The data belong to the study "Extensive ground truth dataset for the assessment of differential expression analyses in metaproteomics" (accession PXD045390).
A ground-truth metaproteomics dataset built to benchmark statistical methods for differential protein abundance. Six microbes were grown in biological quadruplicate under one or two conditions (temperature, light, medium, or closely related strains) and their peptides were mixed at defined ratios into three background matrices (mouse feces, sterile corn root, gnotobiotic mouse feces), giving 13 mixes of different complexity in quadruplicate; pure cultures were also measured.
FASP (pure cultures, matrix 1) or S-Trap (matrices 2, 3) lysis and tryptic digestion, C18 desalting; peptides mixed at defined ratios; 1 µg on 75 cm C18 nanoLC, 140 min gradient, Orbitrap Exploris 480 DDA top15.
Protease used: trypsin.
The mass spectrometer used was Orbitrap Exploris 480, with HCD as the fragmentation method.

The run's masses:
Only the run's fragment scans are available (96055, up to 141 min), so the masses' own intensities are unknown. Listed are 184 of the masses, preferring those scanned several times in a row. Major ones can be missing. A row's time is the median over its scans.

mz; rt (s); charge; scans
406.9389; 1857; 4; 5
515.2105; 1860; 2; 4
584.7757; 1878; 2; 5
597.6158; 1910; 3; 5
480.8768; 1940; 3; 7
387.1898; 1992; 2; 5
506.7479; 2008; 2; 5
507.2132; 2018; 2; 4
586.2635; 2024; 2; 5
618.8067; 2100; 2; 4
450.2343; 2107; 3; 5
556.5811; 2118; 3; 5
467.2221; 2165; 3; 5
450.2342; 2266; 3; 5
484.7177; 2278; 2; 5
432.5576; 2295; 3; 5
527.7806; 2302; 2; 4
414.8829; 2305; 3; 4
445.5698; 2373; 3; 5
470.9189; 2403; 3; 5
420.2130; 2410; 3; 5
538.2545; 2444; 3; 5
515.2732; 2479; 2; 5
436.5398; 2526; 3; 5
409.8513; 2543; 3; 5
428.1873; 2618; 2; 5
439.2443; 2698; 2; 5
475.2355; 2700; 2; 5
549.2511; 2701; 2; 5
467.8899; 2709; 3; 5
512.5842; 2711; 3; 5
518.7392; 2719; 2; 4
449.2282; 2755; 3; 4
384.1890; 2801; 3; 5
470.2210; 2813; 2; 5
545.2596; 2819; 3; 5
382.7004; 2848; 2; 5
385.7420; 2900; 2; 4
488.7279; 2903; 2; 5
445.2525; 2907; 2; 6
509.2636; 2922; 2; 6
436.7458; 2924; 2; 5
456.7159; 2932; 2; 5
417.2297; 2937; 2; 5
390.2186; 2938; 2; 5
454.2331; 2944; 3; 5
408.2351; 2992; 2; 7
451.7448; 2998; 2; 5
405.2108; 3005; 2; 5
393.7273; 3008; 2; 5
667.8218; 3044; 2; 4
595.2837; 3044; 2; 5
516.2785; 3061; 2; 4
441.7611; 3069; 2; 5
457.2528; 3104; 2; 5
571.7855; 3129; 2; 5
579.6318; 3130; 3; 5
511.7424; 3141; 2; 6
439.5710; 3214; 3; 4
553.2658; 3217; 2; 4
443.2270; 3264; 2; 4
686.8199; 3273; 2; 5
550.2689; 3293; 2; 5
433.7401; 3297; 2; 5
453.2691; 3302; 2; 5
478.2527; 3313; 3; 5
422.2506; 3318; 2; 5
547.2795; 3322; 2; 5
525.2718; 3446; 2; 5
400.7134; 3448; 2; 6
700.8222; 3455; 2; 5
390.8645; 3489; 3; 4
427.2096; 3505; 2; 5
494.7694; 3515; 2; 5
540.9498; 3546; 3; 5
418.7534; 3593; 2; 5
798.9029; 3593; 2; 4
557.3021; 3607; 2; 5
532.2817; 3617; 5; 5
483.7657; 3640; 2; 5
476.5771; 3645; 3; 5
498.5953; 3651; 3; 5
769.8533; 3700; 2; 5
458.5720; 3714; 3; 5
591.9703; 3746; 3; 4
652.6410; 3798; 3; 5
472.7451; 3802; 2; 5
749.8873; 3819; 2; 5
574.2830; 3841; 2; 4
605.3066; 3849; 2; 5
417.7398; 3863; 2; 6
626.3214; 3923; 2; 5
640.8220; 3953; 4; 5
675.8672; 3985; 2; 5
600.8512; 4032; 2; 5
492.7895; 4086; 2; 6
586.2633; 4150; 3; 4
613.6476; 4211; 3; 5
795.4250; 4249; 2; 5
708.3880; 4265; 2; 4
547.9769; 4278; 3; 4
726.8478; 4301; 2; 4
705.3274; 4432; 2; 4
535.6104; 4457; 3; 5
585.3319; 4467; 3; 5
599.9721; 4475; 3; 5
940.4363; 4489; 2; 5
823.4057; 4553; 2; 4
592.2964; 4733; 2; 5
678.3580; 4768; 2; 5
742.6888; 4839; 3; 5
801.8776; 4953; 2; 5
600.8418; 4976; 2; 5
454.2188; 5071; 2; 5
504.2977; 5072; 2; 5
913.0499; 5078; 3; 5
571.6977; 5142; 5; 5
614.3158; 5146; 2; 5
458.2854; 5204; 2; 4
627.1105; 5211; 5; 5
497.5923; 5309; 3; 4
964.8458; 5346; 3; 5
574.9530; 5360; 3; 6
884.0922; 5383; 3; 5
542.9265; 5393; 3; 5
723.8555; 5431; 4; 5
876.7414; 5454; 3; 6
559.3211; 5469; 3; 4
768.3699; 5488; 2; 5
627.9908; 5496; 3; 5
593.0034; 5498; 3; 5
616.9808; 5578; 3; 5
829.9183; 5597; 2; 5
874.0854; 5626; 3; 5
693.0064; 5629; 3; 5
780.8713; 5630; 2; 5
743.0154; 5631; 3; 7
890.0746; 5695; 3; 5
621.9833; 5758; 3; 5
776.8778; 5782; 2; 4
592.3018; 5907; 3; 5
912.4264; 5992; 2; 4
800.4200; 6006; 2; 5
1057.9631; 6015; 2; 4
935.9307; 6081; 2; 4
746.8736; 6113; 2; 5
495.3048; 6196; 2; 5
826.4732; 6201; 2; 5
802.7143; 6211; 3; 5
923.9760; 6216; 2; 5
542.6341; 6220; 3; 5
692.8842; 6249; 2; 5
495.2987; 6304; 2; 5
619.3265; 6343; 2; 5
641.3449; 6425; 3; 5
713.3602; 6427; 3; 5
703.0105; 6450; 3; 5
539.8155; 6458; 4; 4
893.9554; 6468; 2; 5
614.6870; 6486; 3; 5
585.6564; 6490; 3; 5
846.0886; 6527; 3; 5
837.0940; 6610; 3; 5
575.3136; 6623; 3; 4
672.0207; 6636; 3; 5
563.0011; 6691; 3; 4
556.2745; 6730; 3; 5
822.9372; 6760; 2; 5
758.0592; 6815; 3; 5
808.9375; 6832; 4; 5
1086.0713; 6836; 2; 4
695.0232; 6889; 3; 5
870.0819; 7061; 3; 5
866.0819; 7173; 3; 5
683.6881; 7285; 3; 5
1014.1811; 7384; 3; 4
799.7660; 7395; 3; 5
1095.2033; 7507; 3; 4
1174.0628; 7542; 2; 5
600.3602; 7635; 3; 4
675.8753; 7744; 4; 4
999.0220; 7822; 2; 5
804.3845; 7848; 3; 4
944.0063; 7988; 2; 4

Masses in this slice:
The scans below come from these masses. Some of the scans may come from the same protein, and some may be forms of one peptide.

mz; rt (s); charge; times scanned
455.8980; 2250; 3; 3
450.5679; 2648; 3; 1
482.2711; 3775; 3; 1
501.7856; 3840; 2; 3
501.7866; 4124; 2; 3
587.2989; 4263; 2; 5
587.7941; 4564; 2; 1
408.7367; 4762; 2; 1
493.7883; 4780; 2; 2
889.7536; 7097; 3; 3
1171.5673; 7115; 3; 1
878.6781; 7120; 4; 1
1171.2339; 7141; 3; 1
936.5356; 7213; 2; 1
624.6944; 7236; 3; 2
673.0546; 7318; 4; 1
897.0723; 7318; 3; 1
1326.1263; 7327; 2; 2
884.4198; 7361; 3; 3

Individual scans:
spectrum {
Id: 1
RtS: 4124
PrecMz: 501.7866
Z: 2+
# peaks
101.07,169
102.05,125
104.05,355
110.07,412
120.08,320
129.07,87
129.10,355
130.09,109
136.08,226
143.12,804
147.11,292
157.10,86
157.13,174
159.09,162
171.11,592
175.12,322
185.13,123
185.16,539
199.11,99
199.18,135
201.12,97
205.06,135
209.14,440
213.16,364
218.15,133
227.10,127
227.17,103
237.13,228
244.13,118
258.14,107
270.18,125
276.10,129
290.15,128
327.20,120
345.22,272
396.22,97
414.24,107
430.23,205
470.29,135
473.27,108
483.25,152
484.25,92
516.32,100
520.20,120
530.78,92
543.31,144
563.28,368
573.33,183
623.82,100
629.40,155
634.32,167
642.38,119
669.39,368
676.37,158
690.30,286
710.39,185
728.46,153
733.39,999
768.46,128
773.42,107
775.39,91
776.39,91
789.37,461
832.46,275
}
Explained peaks:
147.11	y1+
345.22	y3+
563.28	y5+
676.37	y6+
733.39	y7+
832.46	y8+
473.27	y9++
171.11	b2+
270.18	b3+
327.20	b4+
129.10	y1-H2O+
130.09	y1-NH3+
669.39	y7-CH4SO+
768.46	y8-CH4SO+
143.12	a2+
104.05	imm M
Leading candidate: GLVGIAM[+15.9949]PTK (prob. 99%)

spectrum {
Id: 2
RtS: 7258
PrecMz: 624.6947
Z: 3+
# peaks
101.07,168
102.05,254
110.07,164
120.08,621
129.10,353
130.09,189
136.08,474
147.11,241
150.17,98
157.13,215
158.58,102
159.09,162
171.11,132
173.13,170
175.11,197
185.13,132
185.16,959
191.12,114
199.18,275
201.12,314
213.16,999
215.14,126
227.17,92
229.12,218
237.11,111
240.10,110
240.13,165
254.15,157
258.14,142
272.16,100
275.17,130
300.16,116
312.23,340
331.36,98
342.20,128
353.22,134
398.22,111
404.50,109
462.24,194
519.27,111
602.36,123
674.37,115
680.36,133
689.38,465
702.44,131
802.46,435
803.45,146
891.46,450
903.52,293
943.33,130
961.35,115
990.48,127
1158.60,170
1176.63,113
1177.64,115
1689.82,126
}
Explained peaks:
147.11	y1+
275.17	y2+
602.36	y5+
689.38	y6+
802.46	y7+
903.52	y8+
1176.63	y11+
213.16	b2+
312.23	b3+
129.10	y1-H2O+
130.09	y1-NH3+
258.14	y2-NH3+
1158.60	y11-H2O+
680.36	y13-NH3++
185.16	a2+
254.15	int(IAS-H2O)
272.16	int(IAS)
101.07	imm Q
1177.64	y11+ iso1
Leading candidate: VLVIASIDGTTLSDVLQK (prob. 99%)

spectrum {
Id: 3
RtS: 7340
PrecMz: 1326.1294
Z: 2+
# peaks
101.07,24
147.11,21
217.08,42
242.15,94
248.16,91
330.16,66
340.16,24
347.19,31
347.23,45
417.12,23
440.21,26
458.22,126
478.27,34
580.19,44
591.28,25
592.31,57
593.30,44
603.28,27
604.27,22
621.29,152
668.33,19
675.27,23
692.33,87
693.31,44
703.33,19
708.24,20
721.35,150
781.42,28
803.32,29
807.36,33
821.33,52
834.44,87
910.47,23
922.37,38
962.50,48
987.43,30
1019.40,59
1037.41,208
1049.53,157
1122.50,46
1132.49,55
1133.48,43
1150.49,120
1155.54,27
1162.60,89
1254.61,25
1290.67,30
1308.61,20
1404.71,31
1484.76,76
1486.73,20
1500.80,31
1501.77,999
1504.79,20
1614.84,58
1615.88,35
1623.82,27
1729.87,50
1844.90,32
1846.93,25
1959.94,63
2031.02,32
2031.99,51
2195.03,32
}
Explained peaks:
147.11	y1+
248.16	y2+
347.23	y3+
478.27	y4+
592.31	y5+
721.35	y6+
834.44	y7+
962.50	y8+
1049.53	y9+
1162.60	y10+
1290.67	y11+
1404.71	y12+
1501.77	y13+
1614.84	y14+
1729.87	y15+
1844.90	y16+
1959.94	y17+
217.08	b2+
330.16	b3+
458.22	b4+
621.29	b5+
692.33	b6+
807.36	b7+
922.37	b8+
1037.41	b9+
1150.49	b10+
1484.76	y13-NH3+
440.21	b4-H2O+
603.28	b5-H2O+
604.27	b5-NH3+
1019.40	b9-H2O+
1132.49	b10-H2O+
1133.48	b10-NH3+
242.15	int(LQ)
340.16	int(PNQ)
417.12	int(ADDD)
668.33	int(PNQLSQ)
101.07	imm Q
Leading candidate: TDLQYADDDIPNQLSQIENMVTK (prob. 99%)

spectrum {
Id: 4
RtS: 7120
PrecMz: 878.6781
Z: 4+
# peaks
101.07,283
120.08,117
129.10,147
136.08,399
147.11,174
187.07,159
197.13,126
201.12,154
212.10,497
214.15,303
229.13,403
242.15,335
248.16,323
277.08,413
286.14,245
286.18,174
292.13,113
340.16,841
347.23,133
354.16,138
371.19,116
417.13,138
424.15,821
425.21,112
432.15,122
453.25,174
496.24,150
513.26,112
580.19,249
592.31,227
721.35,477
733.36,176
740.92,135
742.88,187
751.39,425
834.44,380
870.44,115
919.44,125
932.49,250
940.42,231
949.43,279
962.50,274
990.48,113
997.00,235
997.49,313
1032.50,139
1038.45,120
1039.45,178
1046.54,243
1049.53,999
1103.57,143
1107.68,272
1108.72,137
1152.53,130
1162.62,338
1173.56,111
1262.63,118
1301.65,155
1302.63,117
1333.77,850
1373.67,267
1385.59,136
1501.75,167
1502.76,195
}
Compared with scan 3, this peptide measures about 860.44 Da heavier. The peaks in common include scan 3's y2+, y3+, y5+, y6+, y7+, y9+, y10+ and y13+.
Explained peaks:
147.11	y1+
248.16	y2+
347.23	y3+
592.31	y5+
721.35	y6+
834.44	y7+
1049.53	y9+
1162.62	y10+
1501.75	y13+
751.39	y13++
242.15	b2+
371.19	b3+
513.26	b5+
733.36	b7+
962.50	b9+
949.43	b17++
129.10	y1-H2O+
1032.50	y9-NH3+
742.88	y13-NH3++
1152.53	y20-H2O++
354.16	b3-NH3+
425.21	b4-NH3+
496.24	b5-NH3+
1173.56	b11-NH3+
1301.65	b12-NH3+
940.42	b17-H2O++
101.07	a1+
214.15	a2+
187.07	int(AD)
201.12	int(LS)
212.10	int(PN)
292.13	int(QY)
340.16	int(PNQ)
417.13	int(ADDD)
453.25	int(IPNQ)
136.08	imm Y
1502.76	y13+ iso1
Leading candidate: QLEAAGYKTDLQYADDDIPNQLSQIENMVTK (prob. 99%)

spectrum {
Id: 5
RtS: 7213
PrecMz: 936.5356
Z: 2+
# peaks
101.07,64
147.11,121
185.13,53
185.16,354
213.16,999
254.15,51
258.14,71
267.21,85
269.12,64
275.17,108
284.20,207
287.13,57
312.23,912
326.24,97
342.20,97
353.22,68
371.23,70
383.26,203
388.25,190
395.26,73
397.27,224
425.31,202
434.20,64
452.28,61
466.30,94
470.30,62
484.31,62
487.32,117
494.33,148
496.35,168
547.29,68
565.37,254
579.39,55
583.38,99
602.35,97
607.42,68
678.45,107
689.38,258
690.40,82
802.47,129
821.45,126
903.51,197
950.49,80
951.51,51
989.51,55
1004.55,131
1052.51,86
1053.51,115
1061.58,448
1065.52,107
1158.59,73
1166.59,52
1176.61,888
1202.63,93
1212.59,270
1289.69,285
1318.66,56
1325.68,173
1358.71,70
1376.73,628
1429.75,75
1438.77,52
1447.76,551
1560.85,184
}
Same neutral mass as scan 2, in a different charge state. Shared peaks include scan 2's b3+, y1+, y2+, y5+, y6+, y7+, y8+ and y11+.
Explained peaks:
147.11	y1+
275.17	y2+
388.25	y3+
487.32	y4+
602.35	y5+
689.38	y6+
802.47	y7+
903.51	y8+
1004.55	y9+
1061.58	y10+
1176.61	y11+
1289.69	y12+
1376.73	y13+
1447.76	y14+
1560.85	y15+
213.16	b2+
312.23	b3+
425.31	b4+
496.35	b5+
583.38	b6+
258.14	y2-NH3+
371.23	y3-NH3+
470.30	y4-NH3+
1158.59	y11-H2O+
1358.71	y13-H2O+
1429.75	y14-H2O+
821.45	y16-H2O++
565.37	b6-H2O+
678.45	b7-H2O+
185.16	a2+
284.20	int(VIA)
326.24	int(LVI)
101.07	imm Q
Leading candidate: VLVIASIDGTTLSDVLQK (prob. 99%)

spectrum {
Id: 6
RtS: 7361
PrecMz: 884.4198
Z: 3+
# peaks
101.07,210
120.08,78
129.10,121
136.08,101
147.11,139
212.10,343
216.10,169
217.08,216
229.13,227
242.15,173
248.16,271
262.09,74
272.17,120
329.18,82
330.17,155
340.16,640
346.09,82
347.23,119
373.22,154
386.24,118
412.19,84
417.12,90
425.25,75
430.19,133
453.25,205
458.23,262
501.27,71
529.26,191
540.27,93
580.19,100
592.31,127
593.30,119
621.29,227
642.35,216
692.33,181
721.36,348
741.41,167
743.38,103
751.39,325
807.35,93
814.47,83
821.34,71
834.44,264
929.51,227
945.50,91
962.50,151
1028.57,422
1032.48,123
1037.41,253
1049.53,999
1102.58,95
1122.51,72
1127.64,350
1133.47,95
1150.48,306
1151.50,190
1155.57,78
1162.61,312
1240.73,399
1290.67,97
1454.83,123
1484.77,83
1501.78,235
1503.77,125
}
Same neutral mass as scan 3, at another charge and at about the same time. Recurring here: scan 3's y5+, y6+, y7+, y8+, y9+, y10+, y11+ and y13+.
Explained peaks:
147.11	y1+
248.16	y2+
347.23	y3+
592.31	y5+
721.36	y6+
834.44	y7+
962.50	y8+
1049.53	y9+
1162.61	y10+
1290.67	y11+
1501.78	y13+
751.39	y13++
217.08	b2+
330.17	b3+
458.23	b4+
621.29	b5+
692.33	b6+
807.35	b7+
1037.41	b9+
1150.48	b10+
129.10	y1-H2O+
1133.47	b10-NH3+
212.10	int(PN)
242.15	int(LQ)
329.18	int(QLS)
340.16	int(PNQ)
346.09	int(DDD)
417.12	int(ADDD)
453.25	int(IPNQ)
101.07	imm Q
136.08	imm Y
Leading candidate: TDLQYADDDIPNQLSQIENMVTK (prob. 99%)
Likely co-fragmented peptide: SGAVDVLVVDSVAALTPR (2+, m/z 885.00): b3+ 216.10, y2+ 272.17, y3+ 373.22, b5+ 430.19, b6+ 529.26, y8+ 814.47, y10+ 1028.57, y11+ 1127.64, y12+ 1240.73, y14+ 1454.83

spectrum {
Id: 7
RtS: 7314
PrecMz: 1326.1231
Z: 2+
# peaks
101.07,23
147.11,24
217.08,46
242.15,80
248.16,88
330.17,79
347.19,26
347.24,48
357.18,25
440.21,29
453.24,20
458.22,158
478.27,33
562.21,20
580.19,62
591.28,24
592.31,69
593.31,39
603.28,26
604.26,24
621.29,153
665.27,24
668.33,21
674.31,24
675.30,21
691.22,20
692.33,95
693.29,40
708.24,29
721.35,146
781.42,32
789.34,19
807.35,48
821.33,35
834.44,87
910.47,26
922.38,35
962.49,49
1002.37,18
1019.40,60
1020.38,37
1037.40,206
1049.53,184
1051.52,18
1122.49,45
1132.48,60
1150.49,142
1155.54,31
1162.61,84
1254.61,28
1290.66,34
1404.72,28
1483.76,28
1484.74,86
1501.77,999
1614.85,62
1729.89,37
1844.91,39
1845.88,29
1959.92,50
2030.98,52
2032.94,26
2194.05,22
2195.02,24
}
The same neutral mass as scan 6, at another charge. The peaks in common include that scan's y5+, y6+, y7+, y8+, y9+, y10+, y11+ and y13+.
Explained peaks:
147.11	y1+
248.16	y2+
478.27	y4+
592.31	y5+
721.35	y6+
834.44	y7+
962.49	y8+
1049.53	y9+
1162.61	y10+
1290.66	y11+
1404.72	y12+
1501.77	y13+
1614.85	y14+
1729.89	y15+
1844.91	y16+
1959.92	y17+
2030.98	y18+
2194.05	y19+
217.08	b2+
330.17	b3+
458.22	b4+
621.29	b5+
692.33	b6+
807.35	b7+
922.38	b8+
1037.40	b9+
1150.49	b10+
1483.76	y13-H2O+
1484.74	y13-NH3+
440.21	b4-H2O+
603.28	b5-H2O+
604.26	b5-NH3+
674.31	b6-H2O+
675.30	b6-NH3+
789.34	b7-H2O+
1019.40	b9-H2O+
1020.38	b9-NH3+
1132.48	b10-H2O+
1122.49	a10+
242.15	int(LQ)
357.18	int(DLQ)
453.24	int(IPNQ)
668.33	int(PNQLSQ)
101.07	imm Q
Leading candidate: TDLQYADDDIPNQLSQIENMVTK (prob. 99%)

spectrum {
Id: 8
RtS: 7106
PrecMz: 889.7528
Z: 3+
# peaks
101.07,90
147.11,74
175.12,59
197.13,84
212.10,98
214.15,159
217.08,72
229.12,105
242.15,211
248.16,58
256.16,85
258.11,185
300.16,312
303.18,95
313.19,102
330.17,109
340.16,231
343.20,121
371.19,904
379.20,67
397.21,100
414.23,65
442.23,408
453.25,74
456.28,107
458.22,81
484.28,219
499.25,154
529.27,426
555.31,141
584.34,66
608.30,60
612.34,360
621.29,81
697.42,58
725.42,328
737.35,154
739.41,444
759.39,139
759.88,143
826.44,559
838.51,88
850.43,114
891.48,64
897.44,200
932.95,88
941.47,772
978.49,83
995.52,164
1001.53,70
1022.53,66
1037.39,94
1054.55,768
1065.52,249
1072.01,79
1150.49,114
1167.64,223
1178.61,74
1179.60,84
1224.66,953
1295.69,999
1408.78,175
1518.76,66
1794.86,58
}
Against scan 3, this peptide measures about 15.99 Da heavier. Shared peaks include that scan's b2+, b3+, b4+, b5+, b10+, y1+ and y2+. Moved by the same mass: scan 3's y5+ to 608.30, y6+ to 737.35, y7+ to 850.43, y8+ to 978.49, y9+ to 1065.52.
Explained peaks:
147.11	y1+
248.16	y2+
608.30	y5+
737.35	y6+
850.43	y7+
978.49	y8+
1065.52	y9+
1178.61	y10+
759.39	y13++
217.08	b2+
330.17	b3+
458.22	b4+
621.29	b5+
1150.49	b10+
1001.53	y9-CH4SO+
101.07	imm Q
759.88	y13++ iso1
Leading candidate: TDLQYADDDIPNQLSQIENM[+15.9949]VTK (prob. 90%)
Likely co-fragmented peptide: IDAAIAGLLDSPLPEGAR (2+, m/z 889.99): y1+ 175.12, b2+ 229.12, b3+ 300.16, y3+ 303.18, b4+ 371.19, b5+ 484.28, y5+ 529.27, b6+ 555.31, b7+ 612.34, b8+ 725.42, y7+ 739.41, y8+ 826.44, b9+ 838.51, y9+ 941.47, y10+ 1054.55, y11+ 1167.64, y12+ 1224.66, y13+ 1295.69, y14+ 1408.78

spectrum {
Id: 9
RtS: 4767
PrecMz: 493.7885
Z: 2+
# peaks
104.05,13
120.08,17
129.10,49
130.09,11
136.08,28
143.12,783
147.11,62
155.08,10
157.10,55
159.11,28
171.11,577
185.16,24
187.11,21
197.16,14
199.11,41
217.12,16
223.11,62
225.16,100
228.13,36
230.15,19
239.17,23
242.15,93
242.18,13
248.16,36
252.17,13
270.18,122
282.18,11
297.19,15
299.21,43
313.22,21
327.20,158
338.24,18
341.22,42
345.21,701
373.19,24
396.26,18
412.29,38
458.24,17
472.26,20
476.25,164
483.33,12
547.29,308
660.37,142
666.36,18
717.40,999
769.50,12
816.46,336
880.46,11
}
Compared with scan 1, the neutral mass is about 16.00 Da lighter. Recurring here: scan 1's b2+, b3+, b4+, y1+ and y3+. Moved by the same mass: that scan's y5+ to 547.29, y6+ to 660.37, y7+ to 717.40, y8+ to 816.46.
Explained peaks:
147.11	y1+
248.16	y2+
345.21	y3+
476.25	y4+
547.29	y5+
660.37	y6+
717.40	y7+
816.46	y8+
171.11	b2+
270.18	b3+
327.20	b4+
129.10	y1-H2O+
130.09	y1-NH3+
230.15	y2-H2O+
458.24	y4-H2O+
252.17	b3-H2O+
143.12	a2+
299.21	a4+
157.10	int(VG)
199.11	int(PT)
242.15	int(GIA)
341.22	int(VGIA)
373.19	int(GIAM)
104.05	imm M
Leading candidate: GLVGIAMPTK (prob. 99%)

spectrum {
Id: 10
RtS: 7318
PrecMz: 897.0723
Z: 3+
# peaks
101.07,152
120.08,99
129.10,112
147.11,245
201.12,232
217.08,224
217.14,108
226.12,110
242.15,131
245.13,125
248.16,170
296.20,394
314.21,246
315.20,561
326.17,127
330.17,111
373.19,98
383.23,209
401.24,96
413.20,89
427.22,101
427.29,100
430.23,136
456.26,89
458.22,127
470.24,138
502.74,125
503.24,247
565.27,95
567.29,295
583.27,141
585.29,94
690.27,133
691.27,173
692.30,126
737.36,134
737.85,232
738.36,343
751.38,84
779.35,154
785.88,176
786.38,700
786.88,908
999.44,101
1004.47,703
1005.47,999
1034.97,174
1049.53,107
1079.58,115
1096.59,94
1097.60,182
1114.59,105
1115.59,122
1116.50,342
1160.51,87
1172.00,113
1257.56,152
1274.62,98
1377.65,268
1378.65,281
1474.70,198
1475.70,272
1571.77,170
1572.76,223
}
Explained peaks:
147.11	y1+
248.16	y2+
1049.53	y9+
751.38	y13++
999.44	y17++
1034.97	y18++
1116.50	y19++
217.08	b2+
330.17	b3+
458.22	b4+
129.10	y1-H2O+
1172.00	y20-NH3++
430.23	a4+
101.07	imm Q
Leading candidate: TDLQYADDDIPNQLSQIENMVTK plus a calcium ion in place of two protons (+37.947 Da), site not determined (prob. 40%)

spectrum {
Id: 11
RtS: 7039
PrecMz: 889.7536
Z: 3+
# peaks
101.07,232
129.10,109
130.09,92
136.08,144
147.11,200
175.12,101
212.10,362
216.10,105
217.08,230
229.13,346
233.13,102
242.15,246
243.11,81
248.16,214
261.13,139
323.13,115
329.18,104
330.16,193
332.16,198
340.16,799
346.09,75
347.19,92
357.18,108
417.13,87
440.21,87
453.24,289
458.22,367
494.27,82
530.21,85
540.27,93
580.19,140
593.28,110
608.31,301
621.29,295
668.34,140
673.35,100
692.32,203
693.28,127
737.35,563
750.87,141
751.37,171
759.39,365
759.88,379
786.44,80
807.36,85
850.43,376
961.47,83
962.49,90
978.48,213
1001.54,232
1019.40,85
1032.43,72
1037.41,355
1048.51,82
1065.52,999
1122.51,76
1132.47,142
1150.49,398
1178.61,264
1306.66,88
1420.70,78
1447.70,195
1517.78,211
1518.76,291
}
The same precursor as scan 8. Shared peaks include that scan's y2+, y5+, y6+, y7+, y8+, y9+, y10+ and y13++.
Explained peaks:
147.11	y1+
248.16	y2+
494.27	y4+
608.31	y5+
737.35	y6+
850.43	y7+
978.48	y8+
1065.52	y9+
1178.61	y10+
1306.66	y11+
1420.70	y12+
1517.78	y13+
759.39	y13++
217.08	b2+
330.16	b3+
458.22	b4+
621.29	b5+
692.32	b6+
807.36	b7+
1037.41	b9+
1150.49	b10+
129.10	y1-H2O+
130.09	y1-NH3+
673.35	y6-CH4SO+
786.44	y7-CH4SO+
961.47	y8-NH3+
1048.51	y9-NH3+
750.87	y13-NH3++
440.21	b4-H2O+
1019.40	b9-H2O+
1132.47	b10-H2O+
212.10	int(PN)
216.10	int(SQ)
242.15	int(LQ)
243.11	int(NQ)
329.18	int(QLS)
340.16	int(PNQ)
346.09	int(DDD)
357.18	int(DLQ)
417.13	int(ADDD)
453.24	int(IPNQ)
540.27	int(PNQLS)
668.34	int(PNQLSQ)
101.07	imm Q
136.08	imm Y
751.37	y13-NH3++ iso1
759.88	y13++ iso1
Leading candidate: TDLQYADDDIPNQLSQIENM[+15.9949]VTK (prob. 99%)

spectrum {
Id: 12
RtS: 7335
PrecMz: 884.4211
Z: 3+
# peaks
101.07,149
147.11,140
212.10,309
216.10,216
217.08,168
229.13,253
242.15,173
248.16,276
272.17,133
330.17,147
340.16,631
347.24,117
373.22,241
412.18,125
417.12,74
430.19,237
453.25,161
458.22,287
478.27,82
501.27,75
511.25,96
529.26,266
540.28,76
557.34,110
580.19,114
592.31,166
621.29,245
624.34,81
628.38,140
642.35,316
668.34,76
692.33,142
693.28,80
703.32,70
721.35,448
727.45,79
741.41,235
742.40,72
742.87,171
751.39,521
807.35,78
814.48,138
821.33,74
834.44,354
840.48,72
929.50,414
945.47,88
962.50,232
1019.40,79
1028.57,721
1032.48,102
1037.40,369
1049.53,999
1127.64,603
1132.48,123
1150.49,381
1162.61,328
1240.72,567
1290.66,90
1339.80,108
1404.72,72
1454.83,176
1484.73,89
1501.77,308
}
The same neutral mass as scan 3, in a different charge state and at about the same time. Recurring here: scan 3's y6+, y7+, y8+, y9+, y10+, y11+, y12+ and y13+.
Explained peaks:
147.11	y1+
248.16	y2+
478.27	y4+
592.31	y5+
721.35	y6+
834.44	y7+
962.50	y8+
1049.53	y9+
1162.61	y10+
1290.66	y11+
1404.72	y12+
1501.77	y13+
751.39	y13++
217.08	b2+
330.17	b3+
458.22	b4+
621.29	b5+
692.33	b6+
807.35	b7+
1037.40	b9+
1150.49	b10+
945.47	y8-NH3+
1484.73	y13-NH3+
742.87	y13-NH3++
1019.40	b9-H2O+
1132.48	b10-H2O+
212.10	int(PN)
242.15	int(LQ)
340.16	int(PNQ)
417.12	int(ADDD)
453.25	int(IPNQ)
540.28	int(PNQLS)
668.34	int(PNQLSQ)
101.07	imm Q
Leading candidate: TDLQYADDDIPNQLSQIENMVTK (prob. 99%)
Likely co-fragmented peptide: SGAVDVLVVDSVAALTPR (2+, m/z 885.00): b3+ 216.10, y2+ 272.17, y3+ 373.22, b5+ 430.19, b6+ 529.26, y5+ 557.34, y6+ 628.38, b7+ 642.35, y7+ 727.45, b8+ 741.41, y8+ 814.48, b9+ 840.48, y9+ 929.50, y10+ 1028.57, y11+ 1127.64, y12+ 1240.72, y14+ 1454.83

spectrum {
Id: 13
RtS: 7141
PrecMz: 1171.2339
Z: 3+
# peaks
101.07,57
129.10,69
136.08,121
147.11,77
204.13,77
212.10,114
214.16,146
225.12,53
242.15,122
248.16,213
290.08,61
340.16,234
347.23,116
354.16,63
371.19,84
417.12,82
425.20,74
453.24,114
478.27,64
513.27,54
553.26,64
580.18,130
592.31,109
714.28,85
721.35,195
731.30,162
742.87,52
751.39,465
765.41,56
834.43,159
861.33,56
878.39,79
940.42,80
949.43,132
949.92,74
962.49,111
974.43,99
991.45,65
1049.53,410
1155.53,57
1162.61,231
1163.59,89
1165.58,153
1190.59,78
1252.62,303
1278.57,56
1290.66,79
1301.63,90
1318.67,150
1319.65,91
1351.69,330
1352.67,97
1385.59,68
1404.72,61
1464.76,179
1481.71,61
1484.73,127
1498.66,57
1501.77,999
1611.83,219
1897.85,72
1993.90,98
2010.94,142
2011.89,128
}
The same neutral mass as scan 4, at another charge and at about the same time. Shared peaks include scan 4's y3+, y5+, y6+, y7+, y9+, y10+, y13+ and y13++.
Explained peaks:
147.11	y1+
248.16	y2+
347.23	y3+
478.27	y4+
592.31	y5+
721.35	y6+
834.43	y7+
1049.53	y9+
1162.61	y10+
1290.66	y11+
1404.72	y12+
1501.77	y13+
751.39	y13++
242.15	b2+
371.19	b3+
513.27	b5+
962.49	b9+
1190.59	b11+
1318.67	b12+
1481.71	b13+
1897.85	b17+
949.43	b17++
2010.94	b18+
129.10	y1-H2O+
1484.73	y13-NH3+
742.87	y13-NH3++
225.12	b2-NH3+
354.16	b3-NH3+
425.20	b4-NH3+
553.26	b6-NH3+
1301.63	b12-NH3+
940.42	b17-H2O++
1993.90	b18-NH3+
101.07	a1+
214.16	a2+
1165.58	p-NH3+++
212.10	int(PN)
340.16	int(PNQ)
417.12	int(ADDD)
453.24	int(IPNQ)
136.08	imm Y
Leading candidate: QLEAAGYKTDLQYADDDIPNQLSQIENMVTK (prob. 99%)

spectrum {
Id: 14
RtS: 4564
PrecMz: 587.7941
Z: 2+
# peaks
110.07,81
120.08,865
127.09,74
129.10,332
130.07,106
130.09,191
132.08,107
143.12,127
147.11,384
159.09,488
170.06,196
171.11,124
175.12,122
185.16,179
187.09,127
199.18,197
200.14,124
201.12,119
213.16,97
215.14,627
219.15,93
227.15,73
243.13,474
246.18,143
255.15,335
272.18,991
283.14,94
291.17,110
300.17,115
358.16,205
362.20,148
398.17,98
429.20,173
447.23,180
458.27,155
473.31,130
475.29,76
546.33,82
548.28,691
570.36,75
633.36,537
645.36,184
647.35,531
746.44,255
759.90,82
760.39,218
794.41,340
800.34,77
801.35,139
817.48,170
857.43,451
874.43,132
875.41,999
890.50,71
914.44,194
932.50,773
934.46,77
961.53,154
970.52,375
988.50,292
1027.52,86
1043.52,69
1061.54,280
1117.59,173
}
Explained peaks:
147.11	y1+
246.18	y2+
473.31	y4+
645.36	y6+
760.39	y7+
875.41	y8+
988.50	y9+
300.17	b2+
129.10	y1-H2O+
130.09	y1-NH3+
272.18	a2+
159.09	imm W
Leading candidate: WIDDGN[+0.9840]NIVK (prob. 90%) / WIDDGNN[+0.9840]IVK (prob. 5%)
The fragments leave the site open.

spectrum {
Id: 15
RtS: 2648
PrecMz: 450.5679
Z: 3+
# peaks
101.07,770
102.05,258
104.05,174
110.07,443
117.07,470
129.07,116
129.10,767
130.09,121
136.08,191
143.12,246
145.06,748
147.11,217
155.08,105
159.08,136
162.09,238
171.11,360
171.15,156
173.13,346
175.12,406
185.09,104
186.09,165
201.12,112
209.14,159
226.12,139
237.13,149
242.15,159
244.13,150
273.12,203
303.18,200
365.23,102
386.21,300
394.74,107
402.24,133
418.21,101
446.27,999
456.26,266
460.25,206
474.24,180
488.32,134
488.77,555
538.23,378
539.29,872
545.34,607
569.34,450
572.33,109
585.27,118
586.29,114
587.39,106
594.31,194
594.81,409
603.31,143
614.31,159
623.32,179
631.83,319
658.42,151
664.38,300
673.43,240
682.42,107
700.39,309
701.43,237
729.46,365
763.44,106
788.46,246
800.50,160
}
Explained peaks:
175.12	y1+
446.27	y4+
545.34	y5+
673.43	y6+
788.46	y7+
394.74	y7++
460.25	y8++
488.77	y9++
539.29	y10++
603.31	y11++
631.83	y12++
145.06	b2+
273.12	b3+
594.31	y11-H2O++
594.81	y11-NH3++
623.32	y12-NH3++
117.07	a2+
159.08	int(TG)
186.09	int(GQ)
244.13	int(DK)
474.24	int(MDKV)
101.07	imm Q
104.05	imm M
Leading candidate: SGQTGMDKVGTLR (prob. 99%)

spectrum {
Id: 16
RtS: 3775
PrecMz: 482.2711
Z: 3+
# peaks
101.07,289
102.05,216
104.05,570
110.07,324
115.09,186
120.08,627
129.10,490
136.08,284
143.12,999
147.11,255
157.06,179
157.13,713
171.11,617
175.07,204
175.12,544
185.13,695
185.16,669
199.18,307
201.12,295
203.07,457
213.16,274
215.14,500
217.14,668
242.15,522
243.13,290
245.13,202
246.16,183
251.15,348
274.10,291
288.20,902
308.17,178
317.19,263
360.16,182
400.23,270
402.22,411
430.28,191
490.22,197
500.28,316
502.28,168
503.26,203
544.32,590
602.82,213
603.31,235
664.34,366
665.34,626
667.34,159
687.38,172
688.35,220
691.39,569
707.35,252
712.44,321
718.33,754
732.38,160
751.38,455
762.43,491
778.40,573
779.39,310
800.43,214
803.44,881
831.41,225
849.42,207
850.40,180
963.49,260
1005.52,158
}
Explained peaks:
175.12	y1+
246.16	y2+
803.44	y7+
402.22	y7++
1005.52	y9+
503.26	y9++
171.11	b2+
143.12	a2+
104.05	imm M
Leading candidate: GLVGIAMPTK[+57.0215]SSAR (prob. 35%)

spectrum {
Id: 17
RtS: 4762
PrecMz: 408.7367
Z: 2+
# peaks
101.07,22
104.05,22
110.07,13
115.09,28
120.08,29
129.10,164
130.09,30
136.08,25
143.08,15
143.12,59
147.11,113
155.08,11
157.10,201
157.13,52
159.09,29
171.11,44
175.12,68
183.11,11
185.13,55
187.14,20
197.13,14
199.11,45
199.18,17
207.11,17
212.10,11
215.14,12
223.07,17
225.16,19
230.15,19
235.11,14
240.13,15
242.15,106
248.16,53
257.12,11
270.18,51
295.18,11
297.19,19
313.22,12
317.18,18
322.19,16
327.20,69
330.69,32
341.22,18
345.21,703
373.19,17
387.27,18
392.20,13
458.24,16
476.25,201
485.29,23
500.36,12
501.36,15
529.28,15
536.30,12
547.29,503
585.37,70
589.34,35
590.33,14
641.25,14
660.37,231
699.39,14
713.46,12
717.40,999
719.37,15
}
Relative to scan 9, the neutral mass is about 170.10 Da lighter. Shared peaks include scan 9's y1+, y2+, y3+, y4+, y5+, y6+ and y7+. Moved by the same mass: scan 9's b4+ to 157.10 (b2+ here).
Explained peaks:
147.11	y1+
248.16	y2+
345.21	y3+
476.25	y4+
547.29	y5+
660.37	y6+
330.69	y6++
717.40	y7+
157.10	b2+
270.18	b3+
341.22	b4+
130.09	y1-NH3+
230.15	y2-H2O+
327.20	y3-H2O+
458.24	y4-H2O+
529.28	y5-H2O+
699.39	y7-H2O+
129.10	a2+
313.22	a4+
143.12	int(GI-CO)
157.13	int(IA-CO)
171.11	int(GI)
185.13	int(IA)
199.11	int(PT)
242.15	int(GIA)
373.19	int(GIAM)
104.05	imm M
Leading candidate: VGIAMPTK (prob. 99%)

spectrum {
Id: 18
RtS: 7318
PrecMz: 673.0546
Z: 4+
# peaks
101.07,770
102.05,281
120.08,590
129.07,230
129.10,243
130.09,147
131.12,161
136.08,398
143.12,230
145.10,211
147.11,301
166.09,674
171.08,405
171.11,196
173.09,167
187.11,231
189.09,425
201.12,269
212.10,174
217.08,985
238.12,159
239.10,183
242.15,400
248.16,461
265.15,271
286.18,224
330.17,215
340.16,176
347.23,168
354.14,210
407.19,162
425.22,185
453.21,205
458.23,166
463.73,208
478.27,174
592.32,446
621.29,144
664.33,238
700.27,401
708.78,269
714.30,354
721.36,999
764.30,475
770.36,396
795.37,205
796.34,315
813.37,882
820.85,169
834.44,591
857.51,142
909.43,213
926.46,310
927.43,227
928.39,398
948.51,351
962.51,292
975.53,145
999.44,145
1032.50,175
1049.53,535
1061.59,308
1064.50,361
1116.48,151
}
Against scan 3, this peptide measures about 37.95 Da heavier. The peaks in common include scan 3's y2+, y3+, y4+, y5+, y6+, y7+, y8+ and y9+.
Explained peaks:
147.11	y1+
248.16	y2+
347.23	y3+
478.27	y4+
592.32	y5+
721.36	y6+
834.44	y7+
962.51	y8+
1049.53	y9+
999.44	y17++
1116.48	y19++
217.08	b2+
330.17	b3+
458.23	b4+
621.29	b5+
129.10	y1-H2O+
130.09	y1-NH3+
1032.50	y9-NH3+
189.09	a2+
340.16	int(PNQ)
101.07	imm Q
102.05	imm E
136.08	imm Y
Leading candidate: TDLQYADDDIPNQLSQIENMVTK with a calcium ion in place of two protons (+37.947 Da); the site is not settled (prob. 90%)

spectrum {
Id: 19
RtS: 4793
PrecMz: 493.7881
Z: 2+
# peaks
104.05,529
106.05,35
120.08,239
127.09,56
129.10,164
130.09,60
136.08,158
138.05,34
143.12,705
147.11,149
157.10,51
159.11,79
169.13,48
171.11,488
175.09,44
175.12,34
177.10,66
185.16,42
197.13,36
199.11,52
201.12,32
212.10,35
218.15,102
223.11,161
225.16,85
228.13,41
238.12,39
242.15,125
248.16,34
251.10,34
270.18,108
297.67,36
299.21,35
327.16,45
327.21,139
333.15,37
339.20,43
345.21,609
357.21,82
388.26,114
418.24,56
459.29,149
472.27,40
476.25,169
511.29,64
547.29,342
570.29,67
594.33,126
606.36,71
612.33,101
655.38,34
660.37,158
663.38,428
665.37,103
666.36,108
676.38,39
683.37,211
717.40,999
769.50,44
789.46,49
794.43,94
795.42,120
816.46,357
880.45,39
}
Same precursor as scan 9 and at about the same time. Shared peaks include scan 9's y1+, y2+, y3+, y4+, y5+, y6+, y7+ and y8+.
Explained peaks:
147.11	y1+
248.16	y2+
345.21	y3+
476.25	y4+
547.29	y5+
660.37	y6+
717.40	y7+
816.46	y8+
171.11	b2+
270.18	b3+
327.21	b4+
129.10	y1-H2O+
130.09	y1-NH3+
143.12	a2+
299.21	a4+
157.10	int(VG)
199.11	int(PT)
242.15	int(GIA)
104.05	imm M
Leading candidate: GLVGIAMPTK (prob. 99%)
Likely co-fragmented peptide: KDIPGTAMGFAGLAK (3+, m/z 492.93): y2+ 218.15, b3+ 357.21, y4+ 388.26, y5+ 459.29, b5+ 511.29, b6+ 612.33, y7+ 663.38, b7+ 683.37, y8+ 794.43

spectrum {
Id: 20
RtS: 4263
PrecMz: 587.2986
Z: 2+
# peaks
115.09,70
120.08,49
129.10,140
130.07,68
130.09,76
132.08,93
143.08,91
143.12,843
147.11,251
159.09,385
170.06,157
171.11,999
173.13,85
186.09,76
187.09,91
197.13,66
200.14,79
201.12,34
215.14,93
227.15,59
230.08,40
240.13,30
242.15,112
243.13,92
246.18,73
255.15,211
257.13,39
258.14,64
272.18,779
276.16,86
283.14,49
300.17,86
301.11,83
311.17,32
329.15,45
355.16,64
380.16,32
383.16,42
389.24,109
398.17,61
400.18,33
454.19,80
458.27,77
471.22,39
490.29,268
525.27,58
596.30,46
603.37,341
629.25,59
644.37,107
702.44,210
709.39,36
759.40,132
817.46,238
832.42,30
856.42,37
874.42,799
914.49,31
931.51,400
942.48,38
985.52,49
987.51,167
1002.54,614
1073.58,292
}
Relative to scan 14, the neutral mass is about 0.99 Da lighter. Shared peaks include that scan's b2+, y1+ and y2+. Moved by the same mass: that scan's y6+ to 644.37, y7+ to 759.40, y8+ to 874.42, y9+ to 987.51.
Explained peaks:
147.11	y1+
246.18	y2+
644.37	y6+
759.40	y7+
874.42	y8+
987.51	y9+
300.17	b2+
129.10	y1-H2O+
130.09	y1-NH3+
272.18	a2+
159.09	imm W
Leading candidate: WIDDGNNIVK (prob. 99%)
Likely co-fragmented peptide: VAANDVLTIEK (2+, m/z 586.83): b2+ 171.11, b3+ 242.15, y2+ 276.16, y3+ 389.24, b5+ 471.22, y4+ 490.29, y5+ 603.37, y6+ 702.44, y7+ 817.46, y8+ 931.51, y9+ 1002.54, y10+ 1073.58

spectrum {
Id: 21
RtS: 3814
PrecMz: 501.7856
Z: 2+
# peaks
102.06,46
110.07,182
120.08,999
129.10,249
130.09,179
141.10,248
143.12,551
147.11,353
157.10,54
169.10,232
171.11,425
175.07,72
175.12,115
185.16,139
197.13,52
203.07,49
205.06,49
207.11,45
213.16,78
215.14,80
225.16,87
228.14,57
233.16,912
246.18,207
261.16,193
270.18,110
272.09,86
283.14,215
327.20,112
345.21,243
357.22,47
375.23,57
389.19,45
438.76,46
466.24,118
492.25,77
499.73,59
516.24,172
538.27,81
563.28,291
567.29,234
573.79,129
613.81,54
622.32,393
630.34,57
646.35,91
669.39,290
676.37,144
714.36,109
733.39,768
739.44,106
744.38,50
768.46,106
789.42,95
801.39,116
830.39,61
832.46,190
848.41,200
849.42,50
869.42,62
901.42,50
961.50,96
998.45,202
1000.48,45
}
The same precursor as scan 1, but 5 min earlier. Recurring here: that scan's b3+, b4+, y1+, y3+, y5+, y6+, y7+ and y8+.
Explained peaks:
147.11	y1+
345.21	y3+
492.25	y4+
563.28	y5+
676.37	y6+
733.39	y7+
832.46	y8+
171.11	b2+
270.18	b3+
327.20	b4+
129.10	y1-H2O+
130.09	y1-NH3+
669.39	y7-CH4SO+
768.46	y8-CH4SO+
143.12	a2+
389.19	int(GIAM[+15.9949])
Leading candidate: GLVGIAM[+15.9949]PTK (prob. 99%)

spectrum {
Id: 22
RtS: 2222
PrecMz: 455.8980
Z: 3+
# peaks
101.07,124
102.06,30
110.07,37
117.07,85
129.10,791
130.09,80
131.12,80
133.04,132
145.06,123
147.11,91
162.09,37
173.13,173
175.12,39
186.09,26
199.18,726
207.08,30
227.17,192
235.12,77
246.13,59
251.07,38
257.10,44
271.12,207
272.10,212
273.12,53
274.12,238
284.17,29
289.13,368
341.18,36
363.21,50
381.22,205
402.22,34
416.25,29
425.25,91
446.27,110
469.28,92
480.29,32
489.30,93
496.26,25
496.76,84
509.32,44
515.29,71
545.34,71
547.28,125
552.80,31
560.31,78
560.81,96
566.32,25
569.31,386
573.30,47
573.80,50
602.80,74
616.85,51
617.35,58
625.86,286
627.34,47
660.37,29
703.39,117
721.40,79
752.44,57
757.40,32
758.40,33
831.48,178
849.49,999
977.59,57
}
Against scan 15, the neutral mass is about 15.99 Da heavier. Shared peaks include that scan's b2+, b3+, y1+, y4+ and y5+. Shifted by that mass, divided by the ion's charge: that scan's y9++ to 496.76, y10++ to 547.28.
Explained peaks:
175.12	y1+
446.27	y4+
545.34	y5+
496.76	y9++
547.28	y10++
145.06	b2+
273.12	b3+
602.80	y11-NH3++
117.07	a2+
101.07	imm Q
Leading candidate: SGQTGM[+15.9949]DKVGTLR (prob. 90%)

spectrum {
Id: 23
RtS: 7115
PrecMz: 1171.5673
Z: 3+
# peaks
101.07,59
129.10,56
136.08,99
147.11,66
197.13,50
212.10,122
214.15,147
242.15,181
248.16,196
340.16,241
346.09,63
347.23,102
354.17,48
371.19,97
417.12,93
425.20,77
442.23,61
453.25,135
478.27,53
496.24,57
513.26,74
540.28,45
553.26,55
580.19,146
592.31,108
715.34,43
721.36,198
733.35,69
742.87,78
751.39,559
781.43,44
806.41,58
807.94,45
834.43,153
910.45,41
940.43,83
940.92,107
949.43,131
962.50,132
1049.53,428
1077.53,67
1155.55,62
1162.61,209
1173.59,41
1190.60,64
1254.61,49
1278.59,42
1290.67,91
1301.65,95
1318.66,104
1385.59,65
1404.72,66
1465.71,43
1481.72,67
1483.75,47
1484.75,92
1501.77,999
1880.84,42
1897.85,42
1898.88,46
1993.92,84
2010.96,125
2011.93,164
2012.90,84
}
Explained peaks:
147.11	y1+
248.16	y2+
347.23	y3+
478.27	y4+
592.31	y5+
721.36	y6+
834.43	y7+
1049.53	y9+
1162.61	y10+
1290.67	y11+
1404.72	y12+
1501.77	y13+
751.39	y13++
807.94	y14++
242.15	b2+
371.19	b3+
442.23	b4+
513.26	b5+
733.35	b7+
962.50	b9+
1077.53	b10+
1190.60	b11+
1318.66	b12+
1481.72	b13+
1897.85	b17+
949.43	b17++
2010.96	b18+
129.10	y1-H2O+
1483.75	y13-H2O+
1484.75	y13-NH3+
742.87	y13-NH3++
354.17	b3-NH3+
425.20	b4-NH3+
496.24	b5-NH3+
553.26	b6-NH3+
715.34	b7-H2O+
1173.59	b11-NH3+
1301.65	b12-NH3+
1880.84	b17-NH3+
940.43	b17-H2O++
940.92	b17-NH3++
1993.92	b18-NH3+
101.07	a1+
214.15	a2+
212.10	int(PN)
340.16	int(PNQ)
346.09	int(DDD)
417.12	int(ADDD)
453.25	int(IPNQ)
540.28	int(PNQLS)
136.08	imm Y
Leading candidate: QLEAAGYKTDLQYADDDIPNQLSQIENMVTK at M+1 (prob. 99%)

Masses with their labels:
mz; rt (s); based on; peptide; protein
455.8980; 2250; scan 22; SGQTGM[+15.9949]DKVGTLR; Solute-binding component of ABC transporter (Q1MD71)
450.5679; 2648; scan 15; SGQTGMDKVGTLR; Solute-binding component of ABC transporter (Q1MD71)
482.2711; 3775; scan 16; GLVGIAMPTK[+57.0215]SSAR (only a guess); Solute-binding component of ABC transporter (Q1MD71), if the peptide is right
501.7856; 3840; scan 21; GLVGIAM[+15.9949]PTK; Solute-binding component of ABC transporter (Q1MD71)
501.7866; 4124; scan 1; GLVGIAM[+15.9949]PTK; Solute-binding component of ABC transporter (Q1MD71)
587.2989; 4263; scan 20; WIDDGNNIVK; Solute-binding component of ABC transporter (Q1MD71)
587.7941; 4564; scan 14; WIDDGN[+0.9840]NIVK (site uncertain); Solute-binding component of ABC transporter (Q1MD71)
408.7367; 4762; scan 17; VGIAMPTK; Solute-binding component of ABC transporter (Q1MD71)
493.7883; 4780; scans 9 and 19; GLVGIAMPTK; Solute-binding component of ABC transporter (Q1MD71)
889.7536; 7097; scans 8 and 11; TDLQYADDDIPNQLSQIENM[+15.9949]VTK; Solute-binding component of ABC transporter (Q1MD71)
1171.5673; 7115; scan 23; QLEAAGYKTDLQYADDDIPNQLSQIENMVTK at M+1; Solute-binding component of ABC transporter (Q1MD71)
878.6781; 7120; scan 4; QLEAAGYKTDLQYADDDIPNQLSQIENMVTK; Solute-binding component of ABC transporter (Q1MD71)
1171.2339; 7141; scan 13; QLEAAGYKTDLQYADDDIPNQLSQIENMVTK; Solute-binding component of ABC transporter (Q1MD71)
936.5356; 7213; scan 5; VLVIASIDGTTLSDVLQK; Solute-binding component of ABC transporter (Q1MD71)
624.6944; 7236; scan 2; VLVIASIDGTTLSDVLQK; Solute-binding component of ABC transporter (Q1MD71)
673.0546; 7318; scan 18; TDLQYADDDIPNQLSQIENMVTK with a calcium ion in place of two protons (+37.947 Da) (unlocalised); Solute-binding component of ABC transporter (Q1MD71)
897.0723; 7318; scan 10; TDLQYADDDIPNQLSQIENMVTK and a calcium ion in place of two protons (+37.947 Da), position not fixed by the fragments (only a guess); Solute-binding component of ABC transporter (Q1MD71), if the peptide is right
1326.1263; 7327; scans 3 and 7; TDLQYADDDIPNQLSQIENMVTK; Solute-binding component of ABC transporter (Q1MD71)
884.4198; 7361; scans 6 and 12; TDLQYADDDIPNQLSQIENMVTK; Solute-binding component of ABC transporter (Q1MD71)

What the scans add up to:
- Scans 1, 2, 3, 4, 5, 6, 7, 8, 9, 11, 12, 13, 14, 15, 17, 18, 19, 20, 21, 22 and 23: 7 peptides of Solute-binding component of ABC transporter (RL3617, Q1MD71, Rhizobium johnstonii). These scans cover residues 28-37, 42-82, 86-103 and 194-206 of its 354 residues. Scans 10 and 16 may belong here too.